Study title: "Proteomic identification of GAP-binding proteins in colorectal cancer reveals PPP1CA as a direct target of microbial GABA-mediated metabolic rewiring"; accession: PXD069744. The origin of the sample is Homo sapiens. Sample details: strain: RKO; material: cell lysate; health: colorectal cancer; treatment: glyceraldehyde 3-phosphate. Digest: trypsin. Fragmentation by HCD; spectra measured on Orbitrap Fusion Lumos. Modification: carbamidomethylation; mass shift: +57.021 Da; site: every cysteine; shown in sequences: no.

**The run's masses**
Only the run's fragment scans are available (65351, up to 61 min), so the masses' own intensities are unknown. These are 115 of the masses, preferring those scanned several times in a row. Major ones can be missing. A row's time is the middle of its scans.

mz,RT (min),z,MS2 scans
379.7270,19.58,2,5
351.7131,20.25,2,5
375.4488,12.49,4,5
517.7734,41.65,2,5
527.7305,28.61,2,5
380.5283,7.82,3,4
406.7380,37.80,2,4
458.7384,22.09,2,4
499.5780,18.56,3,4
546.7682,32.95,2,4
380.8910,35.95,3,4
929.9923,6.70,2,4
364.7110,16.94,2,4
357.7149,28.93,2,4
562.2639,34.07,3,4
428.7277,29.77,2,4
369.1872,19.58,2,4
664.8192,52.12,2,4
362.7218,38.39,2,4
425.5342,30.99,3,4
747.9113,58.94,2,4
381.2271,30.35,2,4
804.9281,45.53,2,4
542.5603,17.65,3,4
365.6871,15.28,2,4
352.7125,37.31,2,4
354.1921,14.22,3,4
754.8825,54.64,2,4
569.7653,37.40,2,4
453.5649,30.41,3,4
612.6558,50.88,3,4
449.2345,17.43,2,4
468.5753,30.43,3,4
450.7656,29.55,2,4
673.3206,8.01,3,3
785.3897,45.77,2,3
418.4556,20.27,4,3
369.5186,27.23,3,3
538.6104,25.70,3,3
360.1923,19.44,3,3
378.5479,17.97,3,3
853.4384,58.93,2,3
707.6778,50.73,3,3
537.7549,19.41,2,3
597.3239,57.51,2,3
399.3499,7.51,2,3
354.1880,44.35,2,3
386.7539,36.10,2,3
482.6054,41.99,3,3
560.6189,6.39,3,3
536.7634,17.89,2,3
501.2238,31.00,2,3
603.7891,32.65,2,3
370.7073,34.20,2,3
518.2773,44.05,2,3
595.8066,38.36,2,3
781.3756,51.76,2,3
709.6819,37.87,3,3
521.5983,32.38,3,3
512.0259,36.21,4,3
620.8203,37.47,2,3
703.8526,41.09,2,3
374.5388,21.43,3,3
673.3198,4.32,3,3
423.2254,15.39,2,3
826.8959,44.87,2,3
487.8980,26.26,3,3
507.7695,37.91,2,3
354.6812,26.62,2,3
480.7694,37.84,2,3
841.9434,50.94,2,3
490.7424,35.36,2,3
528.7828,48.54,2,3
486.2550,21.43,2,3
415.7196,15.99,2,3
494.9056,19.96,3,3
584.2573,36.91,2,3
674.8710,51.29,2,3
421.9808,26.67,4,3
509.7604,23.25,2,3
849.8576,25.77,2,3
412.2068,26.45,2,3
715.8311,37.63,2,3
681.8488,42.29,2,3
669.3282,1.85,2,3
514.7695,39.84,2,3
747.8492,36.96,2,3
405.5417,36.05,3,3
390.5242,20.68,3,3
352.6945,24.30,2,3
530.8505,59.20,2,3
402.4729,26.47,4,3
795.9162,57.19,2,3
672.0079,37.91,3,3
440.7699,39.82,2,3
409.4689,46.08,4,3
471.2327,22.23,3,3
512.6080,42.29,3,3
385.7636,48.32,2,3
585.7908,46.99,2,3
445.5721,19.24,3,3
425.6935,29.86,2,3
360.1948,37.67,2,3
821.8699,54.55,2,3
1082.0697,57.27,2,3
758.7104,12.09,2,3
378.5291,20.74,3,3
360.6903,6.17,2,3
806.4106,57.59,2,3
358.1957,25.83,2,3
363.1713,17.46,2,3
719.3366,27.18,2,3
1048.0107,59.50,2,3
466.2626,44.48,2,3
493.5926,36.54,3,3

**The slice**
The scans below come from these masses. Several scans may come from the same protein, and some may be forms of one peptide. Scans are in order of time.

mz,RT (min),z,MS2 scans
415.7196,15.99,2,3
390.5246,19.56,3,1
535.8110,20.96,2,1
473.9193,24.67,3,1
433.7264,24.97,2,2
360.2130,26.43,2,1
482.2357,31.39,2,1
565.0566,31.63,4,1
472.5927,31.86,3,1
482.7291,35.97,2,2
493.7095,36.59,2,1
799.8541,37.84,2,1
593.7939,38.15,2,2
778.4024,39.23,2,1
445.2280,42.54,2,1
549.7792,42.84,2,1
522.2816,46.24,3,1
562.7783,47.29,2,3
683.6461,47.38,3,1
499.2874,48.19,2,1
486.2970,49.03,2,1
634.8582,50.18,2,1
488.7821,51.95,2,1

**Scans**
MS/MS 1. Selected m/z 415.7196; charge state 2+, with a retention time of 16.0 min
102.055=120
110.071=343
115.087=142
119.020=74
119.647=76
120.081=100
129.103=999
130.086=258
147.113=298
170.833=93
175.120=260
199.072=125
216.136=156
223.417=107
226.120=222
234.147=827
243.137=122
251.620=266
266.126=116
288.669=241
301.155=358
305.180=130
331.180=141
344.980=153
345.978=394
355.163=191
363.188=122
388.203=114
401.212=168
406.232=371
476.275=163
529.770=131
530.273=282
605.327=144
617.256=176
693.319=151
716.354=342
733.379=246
Peptide: PQELESK [very high]
Source protein: Kynurenine--oxoglutarate transaminase 3 (KYAT3, Q6YP21)
Labelled peaks:
102.06,immonium E
129.10,y1-H2O
130.09,y1-NH3
147.11,y1
216.14,y2-H2O
226.12,b2
234.15,y2
355.16,b3
363.19,y3
476.28,y4
716.35,y6-NH3
733.38,y6

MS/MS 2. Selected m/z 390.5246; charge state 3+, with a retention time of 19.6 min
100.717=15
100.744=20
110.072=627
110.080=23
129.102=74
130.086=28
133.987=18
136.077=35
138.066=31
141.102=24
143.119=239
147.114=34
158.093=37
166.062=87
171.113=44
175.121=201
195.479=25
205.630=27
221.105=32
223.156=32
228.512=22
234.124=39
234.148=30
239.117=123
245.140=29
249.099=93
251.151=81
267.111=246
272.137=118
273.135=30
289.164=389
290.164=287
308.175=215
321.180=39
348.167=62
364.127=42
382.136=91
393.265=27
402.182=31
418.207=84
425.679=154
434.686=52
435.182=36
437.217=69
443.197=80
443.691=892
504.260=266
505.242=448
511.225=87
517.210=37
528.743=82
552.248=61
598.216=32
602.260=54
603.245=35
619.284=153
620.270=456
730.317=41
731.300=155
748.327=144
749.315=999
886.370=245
Peptide: LGIHEDSQ[+0.9840]NR [very high]
Source protein: Heat shock protein HSP 90-alpha (HSP90AA1, P07900)
Labelled peaks:
110.07,immonium H
143.12,a2
158.09,y1-NH3
171.11,b2
175.12,y1
223.16,internal-IH-CO
239.12,internal-HE-CO
249.10,internal-HE-H2O
251.15,internal-IH
267.11,internal-HE
272.14,y2-NH3
289.16,y2
308.18,internal-GIH
418.21,y3
434.69,y7-H2O^2+
435.18,y7-NH3^2+
437.22,internal-GIHE
443.69,y7^2+
505.24,y4
528.74,y9^2+
602.26,y5-H2O
603.25,y5-NH3
620.27,y5
731.30,y6-H2O
749.32,y6
886.37,y7

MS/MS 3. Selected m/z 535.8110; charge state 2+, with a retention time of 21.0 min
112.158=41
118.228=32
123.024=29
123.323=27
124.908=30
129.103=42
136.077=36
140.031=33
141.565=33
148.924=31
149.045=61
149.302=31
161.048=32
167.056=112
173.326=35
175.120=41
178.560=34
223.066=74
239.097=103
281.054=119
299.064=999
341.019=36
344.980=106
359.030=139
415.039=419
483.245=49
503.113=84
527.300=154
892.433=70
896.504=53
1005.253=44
Peptide: unassigned

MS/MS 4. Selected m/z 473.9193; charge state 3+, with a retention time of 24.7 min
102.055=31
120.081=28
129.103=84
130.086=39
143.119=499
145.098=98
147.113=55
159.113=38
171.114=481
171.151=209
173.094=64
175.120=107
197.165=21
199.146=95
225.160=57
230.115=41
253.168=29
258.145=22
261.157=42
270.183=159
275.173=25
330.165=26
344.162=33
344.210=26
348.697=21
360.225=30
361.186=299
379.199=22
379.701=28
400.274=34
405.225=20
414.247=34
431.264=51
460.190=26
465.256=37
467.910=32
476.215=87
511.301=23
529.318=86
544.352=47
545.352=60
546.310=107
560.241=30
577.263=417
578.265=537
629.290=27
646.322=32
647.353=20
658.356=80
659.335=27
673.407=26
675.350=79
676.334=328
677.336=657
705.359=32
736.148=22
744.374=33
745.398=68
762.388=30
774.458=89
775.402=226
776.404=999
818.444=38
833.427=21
Peptide: IRFQ[+0.9840]ESEERPK [moderate]
Source protein: Heat shock 70 kDa protein 4 (HSPA4, P34932), if the peptide is right
Labelled peaks:
102.06,immonium E
120.08,immonium F
129.10,y1-H2O
130.09,y1-NH3
147.11,y1
253.17,b2-NH3
400.27,y3
467.91,parent-H2O^3+
511.30,y4-H2O
529.32,y4
546.31,b4
658.36,y5
675.35,b5
744.37,b6-H2O
745.40,y6
762.39,b6

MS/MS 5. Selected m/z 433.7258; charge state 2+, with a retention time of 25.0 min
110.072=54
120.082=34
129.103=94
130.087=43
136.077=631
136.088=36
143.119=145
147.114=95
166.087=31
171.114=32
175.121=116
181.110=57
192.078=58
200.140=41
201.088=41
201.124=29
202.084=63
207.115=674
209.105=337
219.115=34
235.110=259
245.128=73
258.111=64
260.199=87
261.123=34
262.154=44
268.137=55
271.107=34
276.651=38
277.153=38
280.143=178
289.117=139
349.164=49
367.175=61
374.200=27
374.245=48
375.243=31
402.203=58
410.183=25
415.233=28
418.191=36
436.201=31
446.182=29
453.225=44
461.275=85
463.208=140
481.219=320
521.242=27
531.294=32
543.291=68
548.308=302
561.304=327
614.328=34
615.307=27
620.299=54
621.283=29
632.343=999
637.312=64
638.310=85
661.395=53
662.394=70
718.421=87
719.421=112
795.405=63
Peptide: AYAQ[+0.9840]GISR [very high]
Source protein: Citrate synthase, mitochondrial (CS, O75390)
Labelled peaks:
136.08,immonium Y
143.12,internal-GI-CO
171.11,internal-GI
175.12,y1
201.09,internal-AQ[+0.9840]
201.12,internal-IS
207.12,a2
235.11,b2
245.13,y2-NH3
258.11,internal-AQ[+0.9840]G
262.15,y2
375.24,y3
415.23,y4-NH3
543.29,y5-H2O
561.30,y5
614.33,y6-H2O
632.34,y6
795.41,y7

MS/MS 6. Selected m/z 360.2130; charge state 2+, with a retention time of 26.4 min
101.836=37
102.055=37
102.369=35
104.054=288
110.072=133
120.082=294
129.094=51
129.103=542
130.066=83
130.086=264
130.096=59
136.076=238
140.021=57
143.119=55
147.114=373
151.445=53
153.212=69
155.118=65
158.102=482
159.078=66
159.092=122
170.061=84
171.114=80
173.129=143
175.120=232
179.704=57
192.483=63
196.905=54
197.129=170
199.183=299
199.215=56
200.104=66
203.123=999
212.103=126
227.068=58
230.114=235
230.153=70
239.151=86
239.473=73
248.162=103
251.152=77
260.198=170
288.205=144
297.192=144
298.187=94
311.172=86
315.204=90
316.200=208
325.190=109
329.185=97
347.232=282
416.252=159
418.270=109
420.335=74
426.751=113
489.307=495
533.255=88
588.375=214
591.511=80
Peptide: MVAASIK [high]
Source protein: Bleomycin hydrolase (BLMH, Q13867)
Labelled peaks:
104.05,immonium M
129.10,y1-H2O
130.09,y1-NH3
147.11,y1
203.12,a2
212.10,internal-AAS-H2O
230.11,internal-AAS
260.20,y2
329.19,internal-VAAS
347.23,y3
418.27,y4
489.31,y5
588.38,y6

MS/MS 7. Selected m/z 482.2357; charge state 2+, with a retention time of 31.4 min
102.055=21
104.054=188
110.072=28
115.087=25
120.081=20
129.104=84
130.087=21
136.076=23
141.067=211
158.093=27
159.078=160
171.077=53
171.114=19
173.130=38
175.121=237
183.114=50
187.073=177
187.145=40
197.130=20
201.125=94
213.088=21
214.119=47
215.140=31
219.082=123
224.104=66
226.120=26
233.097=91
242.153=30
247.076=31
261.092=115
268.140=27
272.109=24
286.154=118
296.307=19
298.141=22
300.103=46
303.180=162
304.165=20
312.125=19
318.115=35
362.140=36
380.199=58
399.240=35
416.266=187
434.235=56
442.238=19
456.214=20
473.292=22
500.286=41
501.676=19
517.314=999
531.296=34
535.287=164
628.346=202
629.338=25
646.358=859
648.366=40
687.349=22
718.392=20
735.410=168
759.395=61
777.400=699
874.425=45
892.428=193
Peptide: ADMETLQR [very high]
Source protein: Threonine--tRNA ligase 1, cytoplasmic (TARS1, P26639)
Labelled peaks:
102.06,immonium E
104.05,immonium M
158.09,y1-NH3
159.08,a2
175.12,y1
187.07,b2
187.15,internal-TL-CO
197.13,internal-TL-H2O
215.14,internal-TL
219.08,internal-DM-CO
233.10,internal-ME-CO
242.15,internal-LQ
247.08,internal-DM
261.09,internal-ME
286.15,y2-NH3
300.10,b3-H2O
303.18,y2
318.12,b3
362.14,internal-MET
380.20,y6-H2O^2+
399.24,y3-NH3
416.27,y3
500.29,y4-NH3
517.31,y4
628.35,y5-H2O
646.36,y5
759.40,y6-H2O
777.40,y6
874.43,y7-H2O
892.43,y7

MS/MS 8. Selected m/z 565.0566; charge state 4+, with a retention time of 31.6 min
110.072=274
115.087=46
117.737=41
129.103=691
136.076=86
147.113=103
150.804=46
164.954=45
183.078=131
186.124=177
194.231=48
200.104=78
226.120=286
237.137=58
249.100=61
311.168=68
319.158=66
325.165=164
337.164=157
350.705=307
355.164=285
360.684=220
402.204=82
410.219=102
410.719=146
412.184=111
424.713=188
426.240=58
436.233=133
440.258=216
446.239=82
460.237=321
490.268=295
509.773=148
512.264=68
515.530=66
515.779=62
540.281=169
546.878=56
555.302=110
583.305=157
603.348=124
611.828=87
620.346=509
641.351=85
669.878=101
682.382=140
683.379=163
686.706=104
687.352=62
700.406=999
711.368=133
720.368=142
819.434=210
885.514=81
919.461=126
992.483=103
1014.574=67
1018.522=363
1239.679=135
Peptide: AQHVFQHAVPQEGKPITNQK [very high]
Source protein: Bleomycin hydrolase (BLMH, Q13867)
Labelled peaks:
110.07,immonium H
129.10,y1-H2O
147.11,y1
183.08,b2-NH3
186.12,internal-GK
200.10,b2
226.12,internal-PQ
237.14,internal-HV
319.16,b3-H2O
337.16,b3
350.71,y6^2+
355.16,internal-PQE
412.18,internal-PQEG
424.71,b7^2+
426.24,internal-PITN
436.23,b4
460.24,b8^2+
490.27,y4
509.77,b9^2+
512.26,internal-QHVF
540.28,internal-PQEGK
583.31,b5
603.35,y5
611.83,y11-NH3^2+
620.35,y11^2+
669.88,y12^2+
682.38,y6-H2O
683.38,y6-NH3
686.71,y18^3+
700.41,y6
711.37,b6
819.43,b15-NH3^2+
885.51,y8
919.46,b8
1014.57,y9
1018.52,b9
1239.68,y11

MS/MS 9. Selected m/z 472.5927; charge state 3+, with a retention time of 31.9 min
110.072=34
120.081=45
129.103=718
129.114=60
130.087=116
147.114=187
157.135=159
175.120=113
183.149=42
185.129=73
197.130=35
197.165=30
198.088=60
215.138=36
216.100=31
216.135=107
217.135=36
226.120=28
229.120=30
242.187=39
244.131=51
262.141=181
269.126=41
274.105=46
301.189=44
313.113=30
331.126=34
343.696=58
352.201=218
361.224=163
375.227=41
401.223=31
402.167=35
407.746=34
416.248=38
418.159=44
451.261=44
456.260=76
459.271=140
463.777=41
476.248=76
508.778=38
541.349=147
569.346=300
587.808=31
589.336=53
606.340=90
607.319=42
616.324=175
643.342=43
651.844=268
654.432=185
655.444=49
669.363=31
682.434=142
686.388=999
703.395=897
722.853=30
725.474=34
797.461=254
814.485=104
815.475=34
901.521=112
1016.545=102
Peptide: IAGSADSKPIDVSR [very high]
Source protein: Aminoacyl tRNA synthase complex-interacting multifunctional protein 1 (AIMP1, Q12904)
Labelled peaks:
129.11,immonium R
157.14,a2
175.12,y1
185.13,b2
198.09,internal-AGS-H2O
216.10,internal-AGS
274.11,internal-SAD
331.13,internal-GSAD
343.70,y6^2+
361.22,y3
407.75,y7^2+
451.26,y8^2+
476.25,y4
508.78,y9^2+
587.81,y11^2+
589.34,y5
607.32,y12-H2O^2+
616.32,y12^2+
651.84,y13^2+
669.36,y6-NH3
686.39,y6
797.46,y7-NH3
814.49,y7
901.52,y8
1016.55,y9

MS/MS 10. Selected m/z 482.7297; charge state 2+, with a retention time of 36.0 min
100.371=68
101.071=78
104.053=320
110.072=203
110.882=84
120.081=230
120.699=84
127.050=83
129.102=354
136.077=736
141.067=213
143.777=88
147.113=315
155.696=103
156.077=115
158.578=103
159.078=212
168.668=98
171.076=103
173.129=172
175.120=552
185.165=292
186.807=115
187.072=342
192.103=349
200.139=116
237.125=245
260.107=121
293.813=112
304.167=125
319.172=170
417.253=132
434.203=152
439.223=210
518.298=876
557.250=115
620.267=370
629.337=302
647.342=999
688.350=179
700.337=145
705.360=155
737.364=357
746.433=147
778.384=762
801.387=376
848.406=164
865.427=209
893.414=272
Relative to scan 7, the neutral mass is about 0.99 Da heavier. Shared peaks include scan 7's b2 and y1. Shifted by that mass: that scan's y2 to 304.17, y3 to 417.25, y4 to 518.30, y5 to 647.34, y6 to 778.38.
Peptide: ADMETLQ[+0.9840]R [very high]
Source protein: Threonine--tRNA ligase 1, cytoplasmic (TARS1, P26639)
Labelled peaks:
104.05,immonium M
159.08,a2
175.12,y1
187.07,b2
304.17,y2
417.25,y3
518.30,y4
629.34,y5-H2O
647.34,y5
778.38,y6
893.41,y7

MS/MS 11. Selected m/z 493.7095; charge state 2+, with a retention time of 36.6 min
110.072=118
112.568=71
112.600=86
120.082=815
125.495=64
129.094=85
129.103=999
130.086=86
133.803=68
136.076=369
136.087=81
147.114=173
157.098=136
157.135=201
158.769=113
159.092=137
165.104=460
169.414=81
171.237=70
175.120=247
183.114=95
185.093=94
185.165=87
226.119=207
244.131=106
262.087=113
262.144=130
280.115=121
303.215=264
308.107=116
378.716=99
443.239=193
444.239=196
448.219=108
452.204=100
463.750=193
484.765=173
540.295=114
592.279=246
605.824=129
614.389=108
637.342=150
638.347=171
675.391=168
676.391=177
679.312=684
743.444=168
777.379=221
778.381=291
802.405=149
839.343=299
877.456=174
Peptide: FCSGSWDK [very high]
Source protein: Ribosome biogenesis protein WDR12 (WDR12, Q9GZL7)
Labelled peaks:
120.08,immonium F
129.10,y1-H2O
130.09,y1-NH3
147.11,y1
159.09,immonium W
244.13,y2-H2O
262.14,y2
280.12,a2
308.11,b2
448.22,y3
592.28,y5
679.31,y6
839.34,y7

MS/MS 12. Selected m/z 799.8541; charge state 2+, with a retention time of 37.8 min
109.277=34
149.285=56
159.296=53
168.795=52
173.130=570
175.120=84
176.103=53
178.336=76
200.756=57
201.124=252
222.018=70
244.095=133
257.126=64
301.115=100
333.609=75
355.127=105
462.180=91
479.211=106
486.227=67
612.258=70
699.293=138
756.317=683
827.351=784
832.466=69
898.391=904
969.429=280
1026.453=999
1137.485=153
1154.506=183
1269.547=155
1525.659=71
Peptide: SIEDQGAAAGGYCGSR [very high]
Source protein: Neutral amino acid transporter B(0) (SLC1A5, Q15758)
Labelled peaks:
173.13,a2
175.12,y1
201.12,b2
244.10,internal-DQ
257.13,internal-QGA
301.12,internal-DQG
462.18,y4-NH3
479.21,y4
486.23,internal-IEDQ
699.29,y6
756.32,y7
827.35,y8
898.39,y9
969.43,y10
1026.45,y11
1137.49,y12-NH3
1154.51,y12
1269.55,y13

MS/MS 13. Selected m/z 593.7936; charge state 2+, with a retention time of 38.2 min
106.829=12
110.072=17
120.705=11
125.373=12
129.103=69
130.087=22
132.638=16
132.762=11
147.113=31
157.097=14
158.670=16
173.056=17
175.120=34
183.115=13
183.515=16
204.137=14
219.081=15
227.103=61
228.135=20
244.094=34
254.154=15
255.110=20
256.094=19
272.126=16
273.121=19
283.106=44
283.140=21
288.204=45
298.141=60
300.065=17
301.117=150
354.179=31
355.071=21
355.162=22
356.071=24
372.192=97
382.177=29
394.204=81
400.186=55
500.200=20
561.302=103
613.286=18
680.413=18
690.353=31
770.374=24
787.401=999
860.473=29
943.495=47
Peptide: GDAGVPESGEIR [very high]
Source protein: DNA fragmentation factor subunit alpha (DFFA, O00273)
Labelled peaks:
129.10,internal-GV-CO
157.10,internal-GV
173.06,b2
175.12,y1
227.10,internal-PE
228.14,internal-AGV
244.09,b3
254.15,internal-GVP
273.12,a4
283.11,b4-H2O
288.20,y2
301.12,b4
372.19,a5
382.18,b5-H2O
394.20,y7^2+
400.19,b5
500.20,internal-PESGE
561.30,y5
613.29,internal-PESGEI
690.35,y6
770.37,y7-NH3
787.40,y7
943.50,y9

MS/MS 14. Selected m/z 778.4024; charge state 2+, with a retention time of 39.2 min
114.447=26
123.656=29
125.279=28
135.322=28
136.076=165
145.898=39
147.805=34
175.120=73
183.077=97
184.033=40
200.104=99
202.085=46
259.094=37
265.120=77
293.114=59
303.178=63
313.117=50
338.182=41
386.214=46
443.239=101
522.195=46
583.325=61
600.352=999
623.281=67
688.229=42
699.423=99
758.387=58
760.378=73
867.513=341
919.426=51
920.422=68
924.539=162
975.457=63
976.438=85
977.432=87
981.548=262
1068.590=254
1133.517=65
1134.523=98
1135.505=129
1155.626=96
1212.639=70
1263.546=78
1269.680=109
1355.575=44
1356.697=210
Peptide: AQSGGSSGGPAVPTVQR [very high]
Source protein: Staphylococcal nuclease domain-containing protein 1 (SND1, Q7KZF4)
Labelled peaks:
175.12,y1
183.08,b2-NH3
200.10,b2
202.09,internal-SGG
303.18,y2
583.33,y5-NH3
600.35,y5
699.42,y6
867.51,y8
924.54,y9
981.55,y10
1068.59,y11
1155.63,y12
1212.64,y13
1269.68,y14
1356.70,y15

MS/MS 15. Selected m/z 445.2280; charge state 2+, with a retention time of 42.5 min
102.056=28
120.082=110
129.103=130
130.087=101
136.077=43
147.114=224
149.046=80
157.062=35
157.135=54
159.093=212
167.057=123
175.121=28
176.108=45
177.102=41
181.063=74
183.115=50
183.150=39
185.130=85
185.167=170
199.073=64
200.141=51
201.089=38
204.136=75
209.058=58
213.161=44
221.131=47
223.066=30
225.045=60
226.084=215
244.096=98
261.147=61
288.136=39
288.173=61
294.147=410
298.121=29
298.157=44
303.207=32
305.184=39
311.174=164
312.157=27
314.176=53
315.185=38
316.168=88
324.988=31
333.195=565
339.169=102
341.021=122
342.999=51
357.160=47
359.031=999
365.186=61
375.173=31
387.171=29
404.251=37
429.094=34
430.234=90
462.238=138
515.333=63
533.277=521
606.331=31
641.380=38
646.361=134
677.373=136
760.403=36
Peptide: ENIAEWK [very high]
Source protein: Ribose-phosphate pyrophosphokinase 2 (PRPS2, P11908)
Labelled peaks:
102.06,a1
129.10,y1-H2O
130.09,y1-NH3
147.11,y1
159.09,immonium W
226.08,b2-H2O
244.10,b2
314.18,internal-IAE
315.19,y2-H2O
316.17,y2-NH3
333.20,y2
339.17,b3-H2O
387.17,internal-AEW
462.24,y3
533.28,y4
646.36,y5
760.40,y6

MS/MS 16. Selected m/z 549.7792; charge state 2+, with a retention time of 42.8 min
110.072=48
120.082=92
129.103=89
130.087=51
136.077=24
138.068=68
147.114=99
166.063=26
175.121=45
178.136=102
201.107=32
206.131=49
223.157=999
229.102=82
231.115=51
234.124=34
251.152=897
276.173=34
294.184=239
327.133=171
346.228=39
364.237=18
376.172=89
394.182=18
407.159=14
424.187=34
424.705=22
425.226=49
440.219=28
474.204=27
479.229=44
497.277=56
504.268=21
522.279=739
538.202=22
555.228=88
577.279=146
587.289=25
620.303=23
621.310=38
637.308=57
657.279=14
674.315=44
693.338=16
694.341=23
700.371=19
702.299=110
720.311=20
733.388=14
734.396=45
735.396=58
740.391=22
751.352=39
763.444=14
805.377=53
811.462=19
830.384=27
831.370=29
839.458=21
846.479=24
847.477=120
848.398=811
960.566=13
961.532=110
Peptide: HLPNDPMFK [very high]
Source protein: Citrate synthase, mitochondrial (CS, O75390)
Labelled peaks:
110.07,immonium H
120.08,immonium F
129.10,y1-H2O
130.09,y1-NH3
147.11,y1
201.11,internal-PM-CO
223.16,a2
229.10,internal-PM
251.15,b2
276.17,y2-H2O
294.18,y2
327.13,internal-PND
376.17,internal-PMF
394.18,b7-H2O^2+
424.19,internal-PNDP
424.71,y7^2+
425.23,y3
440.22,internal-LPND
504.27,y4-H2O
522.28,y4
555.23,internal-PNDPM
577.28,b5
637.31,y5
702.30,internal-PNDPMF
751.35,y6
805.38,b7
831.37,y7-NH3
848.40,y7
Likely co-fragmented peptide: HLLIGVSSDR (2+, m/z 548.82): y1 175.12, b3 364.24, y6 620.30, y7 733.39, y8 846.48

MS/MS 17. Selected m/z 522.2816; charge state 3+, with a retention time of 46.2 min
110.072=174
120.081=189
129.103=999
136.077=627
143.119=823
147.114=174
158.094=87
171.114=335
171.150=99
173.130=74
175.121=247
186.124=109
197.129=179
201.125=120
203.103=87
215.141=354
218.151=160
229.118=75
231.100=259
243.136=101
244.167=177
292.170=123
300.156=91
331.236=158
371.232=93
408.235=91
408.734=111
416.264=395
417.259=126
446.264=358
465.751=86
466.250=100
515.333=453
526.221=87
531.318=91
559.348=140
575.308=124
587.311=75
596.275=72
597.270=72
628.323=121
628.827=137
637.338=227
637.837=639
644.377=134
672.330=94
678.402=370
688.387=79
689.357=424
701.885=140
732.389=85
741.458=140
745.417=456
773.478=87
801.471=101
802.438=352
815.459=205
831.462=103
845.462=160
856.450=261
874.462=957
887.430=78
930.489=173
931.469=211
Peptide: YKTQ[+0.9840]IDHYVGIAR [high]
Source protein: Reticulon-3 (RTN3, O95197)
Labelled peaks:
110.07,immonium H
136.08,immonium Y
158.09,y1-NH3
175.12,y1
292.17,b2
408.24,y7^2+
416.26,y4
465.75,y8^2+
466.25,y8^2+ 13C
515.33,y5
628.32,y11-H2O^2+
628.83,y11-NH3^2+
637.34,y11^2+
678.40,y6
815.46,y7
887.43,b7
930.49,y8

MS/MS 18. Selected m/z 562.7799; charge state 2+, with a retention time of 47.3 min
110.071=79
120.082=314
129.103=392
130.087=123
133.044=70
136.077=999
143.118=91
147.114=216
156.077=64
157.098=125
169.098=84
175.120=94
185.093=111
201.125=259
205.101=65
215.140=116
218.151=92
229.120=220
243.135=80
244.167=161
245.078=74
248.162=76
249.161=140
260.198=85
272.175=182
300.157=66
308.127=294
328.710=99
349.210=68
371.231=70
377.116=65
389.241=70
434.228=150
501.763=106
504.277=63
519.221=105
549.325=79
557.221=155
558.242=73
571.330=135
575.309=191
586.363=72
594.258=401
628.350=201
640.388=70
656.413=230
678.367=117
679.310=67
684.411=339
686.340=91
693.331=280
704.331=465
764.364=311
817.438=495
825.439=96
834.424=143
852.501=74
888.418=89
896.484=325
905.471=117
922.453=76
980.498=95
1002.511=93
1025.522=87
Peptide: SGYIEAN[+0.9840]ELK [very high]
Source protein: Calretinin (CALB2, P22676)
Labelled peaks:
129.10,y1-H2O
130.09,y1-NH3
136.08,immonium Y
147.11,y1
260.20,y2
308.13,b3
371.23,y3-H2O
389.24,y3
504.28,y4
575.31,y5
686.34,y6-H2O
817.44,y7
980.50,y8

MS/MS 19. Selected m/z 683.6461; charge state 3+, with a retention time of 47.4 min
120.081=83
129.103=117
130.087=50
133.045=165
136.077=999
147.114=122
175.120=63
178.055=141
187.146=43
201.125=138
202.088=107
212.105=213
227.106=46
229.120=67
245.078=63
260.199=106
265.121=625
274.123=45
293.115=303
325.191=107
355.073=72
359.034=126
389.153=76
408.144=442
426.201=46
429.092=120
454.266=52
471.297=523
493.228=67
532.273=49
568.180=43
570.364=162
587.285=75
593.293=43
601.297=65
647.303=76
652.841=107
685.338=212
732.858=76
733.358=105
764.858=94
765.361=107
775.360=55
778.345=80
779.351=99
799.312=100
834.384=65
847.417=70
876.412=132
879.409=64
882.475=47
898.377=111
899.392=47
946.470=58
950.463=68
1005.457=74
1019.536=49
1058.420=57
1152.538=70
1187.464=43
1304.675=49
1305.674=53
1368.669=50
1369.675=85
Peptide: YEDICPSTHNM[+15.9949]DVPNIK [very high]
Source protein: Eukaryotic translation initiation factor 5A-1 (EIF5A, P63241) (or a close relative)
Labelled peaks:
129.10,y1-H2O
130.09,y1-NH3
133.05,immonium C(cam)
136.08,immonium Y
147.11,y1
201.13,internal-DI-CO
212.11,internal-PN
229.12,internal-DI
245.08,internal-ED
260.20,y2
265.12,a2
274.12,internal-IC
293.12,b2
325.19,internal-PNI
389.15,internal-DIC
408.14,b3
426.20,internal-DVPN
454.27,y4-NH3
471.30,y4
570.36,y5
732.86,y13-CH4SO^2+
733.36,y13-CH4SO^2+ 13C
764.86,y13^2+
765.36,y13^2+ 13C
882.48,y8-CH4SO
946.47,y8
1019.54,y9-CH4SO
1304.68,y12-CH4SO
1305.67,y12-CH4SO 13C
1368.67,y12

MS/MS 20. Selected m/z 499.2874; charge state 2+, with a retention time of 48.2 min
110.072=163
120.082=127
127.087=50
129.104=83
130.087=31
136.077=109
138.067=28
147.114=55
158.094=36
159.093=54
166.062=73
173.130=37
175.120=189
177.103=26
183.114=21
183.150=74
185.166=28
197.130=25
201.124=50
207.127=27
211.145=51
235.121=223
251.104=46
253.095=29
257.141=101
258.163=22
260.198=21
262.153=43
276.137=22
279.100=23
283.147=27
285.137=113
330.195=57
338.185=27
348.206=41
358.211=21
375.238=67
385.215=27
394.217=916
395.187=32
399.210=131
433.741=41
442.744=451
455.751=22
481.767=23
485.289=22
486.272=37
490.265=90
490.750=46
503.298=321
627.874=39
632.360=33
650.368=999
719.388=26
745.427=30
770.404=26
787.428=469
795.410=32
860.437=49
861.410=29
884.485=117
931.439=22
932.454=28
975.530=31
Peptide: LPHFQLSR [very high]
Source protein: Transmembrane protein 33 (TMEM33, P57088)
Labelled peaks:
110.07,immonium H
120.08,immonium F
158.09,y1-NH3
173.13,internal-LS-CO
175.12,y1
183.11,internal-LS-H2O
183.15,a2
201.12,internal-LS
207.13,internal-PH-CO
211.15,b2
235.12,internal-PH
257.14,internal-HF-CO
262.15,y2
276.14,internal-FQ
285.14,internal-HF
330.20,b3-H2O
348.21,b3
358.21,y3-NH3
375.24,y3
385.22,y6-H2O^2+
394.22,y6^2+
433.74,y7-H2O^2+
442.74,y7^2+
485.29,y4-H2O
486.27,y4-NH3
503.30,y4
632.36,y5-H2O
650.37,y5
719.39,b6-NH3
770.40,y6-NH3
787.43,y6
884.49,y7

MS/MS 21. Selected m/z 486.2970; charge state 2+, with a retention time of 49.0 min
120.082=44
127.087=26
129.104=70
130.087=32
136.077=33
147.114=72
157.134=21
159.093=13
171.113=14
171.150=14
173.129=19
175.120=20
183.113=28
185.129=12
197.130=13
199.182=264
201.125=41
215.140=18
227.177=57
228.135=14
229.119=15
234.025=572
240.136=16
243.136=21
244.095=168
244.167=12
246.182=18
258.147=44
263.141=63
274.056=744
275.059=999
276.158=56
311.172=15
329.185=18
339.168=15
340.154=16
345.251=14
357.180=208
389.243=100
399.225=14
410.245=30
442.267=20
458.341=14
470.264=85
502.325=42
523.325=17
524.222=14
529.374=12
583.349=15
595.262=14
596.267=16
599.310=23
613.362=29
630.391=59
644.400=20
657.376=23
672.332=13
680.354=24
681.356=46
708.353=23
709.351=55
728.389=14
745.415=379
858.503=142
Peptide: LDLQILEK [high]
Labelled peaks:
129.10,y1-H2O
130.09,y1-NH3
147.11,y1
201.13,a2
229.12,b2
258.15,y2-H2O
276.16,y2
389.24,y3
442.27,a4
470.26,b4
502.33,y4
583.35,b5
613.36,y5-NH3
630.39,y5
858.50,y7

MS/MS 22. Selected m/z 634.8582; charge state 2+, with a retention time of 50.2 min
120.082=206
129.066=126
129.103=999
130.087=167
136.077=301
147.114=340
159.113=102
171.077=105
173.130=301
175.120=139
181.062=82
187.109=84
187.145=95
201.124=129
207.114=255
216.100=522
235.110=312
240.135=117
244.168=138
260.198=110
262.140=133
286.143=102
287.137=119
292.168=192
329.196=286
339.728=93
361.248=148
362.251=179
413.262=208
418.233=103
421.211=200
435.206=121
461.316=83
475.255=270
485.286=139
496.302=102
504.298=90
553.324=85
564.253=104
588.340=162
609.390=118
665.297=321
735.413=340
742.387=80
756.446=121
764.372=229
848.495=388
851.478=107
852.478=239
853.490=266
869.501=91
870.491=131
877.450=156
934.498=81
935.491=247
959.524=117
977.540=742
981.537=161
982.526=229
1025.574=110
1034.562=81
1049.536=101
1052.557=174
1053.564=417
Peptide: YKQ[+0.9840]IFLGGVDK [high]
Source protein: ADP/ATP translocase 2 (SLC25A5, P05141) (or a close relative)
Labelled peaks:
120.08,immonium F
129.10,y1-H2O
130.09,y1-NH3
136.08,immonium Y
147.11,y1
262.14,y2
292.17,b2
418.23,y4
421.21,b3
475.26,y5
553.32,y10^2+
588.34,y6
735.41,y7
848.50,y8
851.48,b7
959.52,y9-H2O
977.54,y9

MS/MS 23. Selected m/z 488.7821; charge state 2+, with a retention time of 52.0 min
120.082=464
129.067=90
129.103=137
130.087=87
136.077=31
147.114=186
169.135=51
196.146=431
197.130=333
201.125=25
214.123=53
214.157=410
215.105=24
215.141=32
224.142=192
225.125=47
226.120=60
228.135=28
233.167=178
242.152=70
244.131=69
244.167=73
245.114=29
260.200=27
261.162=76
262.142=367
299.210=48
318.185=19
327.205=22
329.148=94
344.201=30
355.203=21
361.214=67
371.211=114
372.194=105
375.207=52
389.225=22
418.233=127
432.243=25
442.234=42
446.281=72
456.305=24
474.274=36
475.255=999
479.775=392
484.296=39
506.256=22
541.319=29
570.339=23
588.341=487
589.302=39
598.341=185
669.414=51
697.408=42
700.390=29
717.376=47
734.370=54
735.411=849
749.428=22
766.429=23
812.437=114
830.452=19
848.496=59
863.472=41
Compared with scan 22, the neutral mass is about 292.15 Da lighter. The peaks in common include that scan's y1, y2, y4, y5, y6, y7 and y8.
Peptide: QIFLGGVDK [very high]
Source protein: ADP/ATP translocase 2 (SLC25A5, P05141) (or a close relative)
Labelled peaks:
120.08,immonium F
129.10,y1-H2O
130.09,y1-NH3
147.11,y1
214.12,internal-GGV
214.16,a2
215.11,internal-VD
224.14,b2-H2O
225.13,b2-NH3
228.14,internal-LGG
233.17,internal-IF-CO
242.15,b2
244.13,y2-H2O
245.11,y2-NH3
261.16,internal-IF
262.14,y2
318.19,internal-FLG
327.21,internal-LGGV
329.15,internal-GGVD
361.21,y3
371.21,b3-H2O
372.19,b3-NH3
375.21,internal-FLGG
389.23,b3
418.23,y4
475.26,y5
479.78,parent-H2O^2+
484.30,b4-H2O
541.32,b5-H2O
588.34,y6
598.34,b6-H2O
697.41,b7-H2O
735.41,y7
812.44,b8-H2O
830.45,b8
848.50,y8

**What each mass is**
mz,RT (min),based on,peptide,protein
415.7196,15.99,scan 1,PQELESK,KYAT3
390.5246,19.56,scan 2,LGIHEDSQ[+0.9840]NR,HSP90AA1
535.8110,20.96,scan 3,unknown,-
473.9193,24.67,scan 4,IRFQ[+0.9840]ESEERPK (uncertain),"HSPA4, if the peptide is right"
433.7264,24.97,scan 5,AYAQ[+0.9840]GISR,CS
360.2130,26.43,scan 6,MVAASIK,BLMH
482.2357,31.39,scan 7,ADMETLQR,TARS1
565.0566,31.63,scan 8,AQHVFQHAVPQEGKPITNQK,BLMH
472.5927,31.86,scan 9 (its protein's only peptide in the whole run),IAGSADSKPIDVSR,AIMP1 (rests on one peptide)
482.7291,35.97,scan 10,ADMETLQ[+0.9840]R,TARS1
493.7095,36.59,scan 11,FCSGSWDK,WDR12
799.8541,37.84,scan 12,SIEDQGAAAGGYCGSR,SLC1A5
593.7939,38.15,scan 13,GDAGVPESGEIR,DFFA
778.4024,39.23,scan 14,AQSGGSSGGPAVPTVQR,SND1
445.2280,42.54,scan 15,ENIAEWK,PRPS2
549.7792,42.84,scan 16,HLPNDPMFK,CS
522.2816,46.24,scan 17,YKTQ[+0.9840]IDHYVGIAR,RTN3
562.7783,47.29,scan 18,SGYIEAN[+0.9840]ELK,CALB2
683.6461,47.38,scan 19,YEDICPSTHNM[+15.9949]DVPNIK,EIF5A (or a close relative)
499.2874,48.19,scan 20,LPHFQLSR,TMEM33
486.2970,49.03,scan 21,LDLQILEK,-
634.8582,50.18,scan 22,YKQ[+0.9840]IFLGGVDK,SLC25A5 (or a close relative)
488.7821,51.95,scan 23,QIFLGGVDK,SLC25A5 (or a close relative)

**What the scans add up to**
- Scans 5 and 16: 2 peptides of Citrate synthase, mitochondrial (CS, O75390). These scans cover residues 184-191 and 367-375 of its 466 residues.
- Scans 6 and 8: 2 peptides of Bleomycin hydrolase (BLMH, Q13867). These scans cover residues 49-68 and 311-317 of its 455 residues.
- Scans 22 and 23: 2 peptides of ADP/ATP translocase 2 (SLC25A5, P05141). These scans cover residues 95-105 of its 298 residues. Each could also come from a close relative.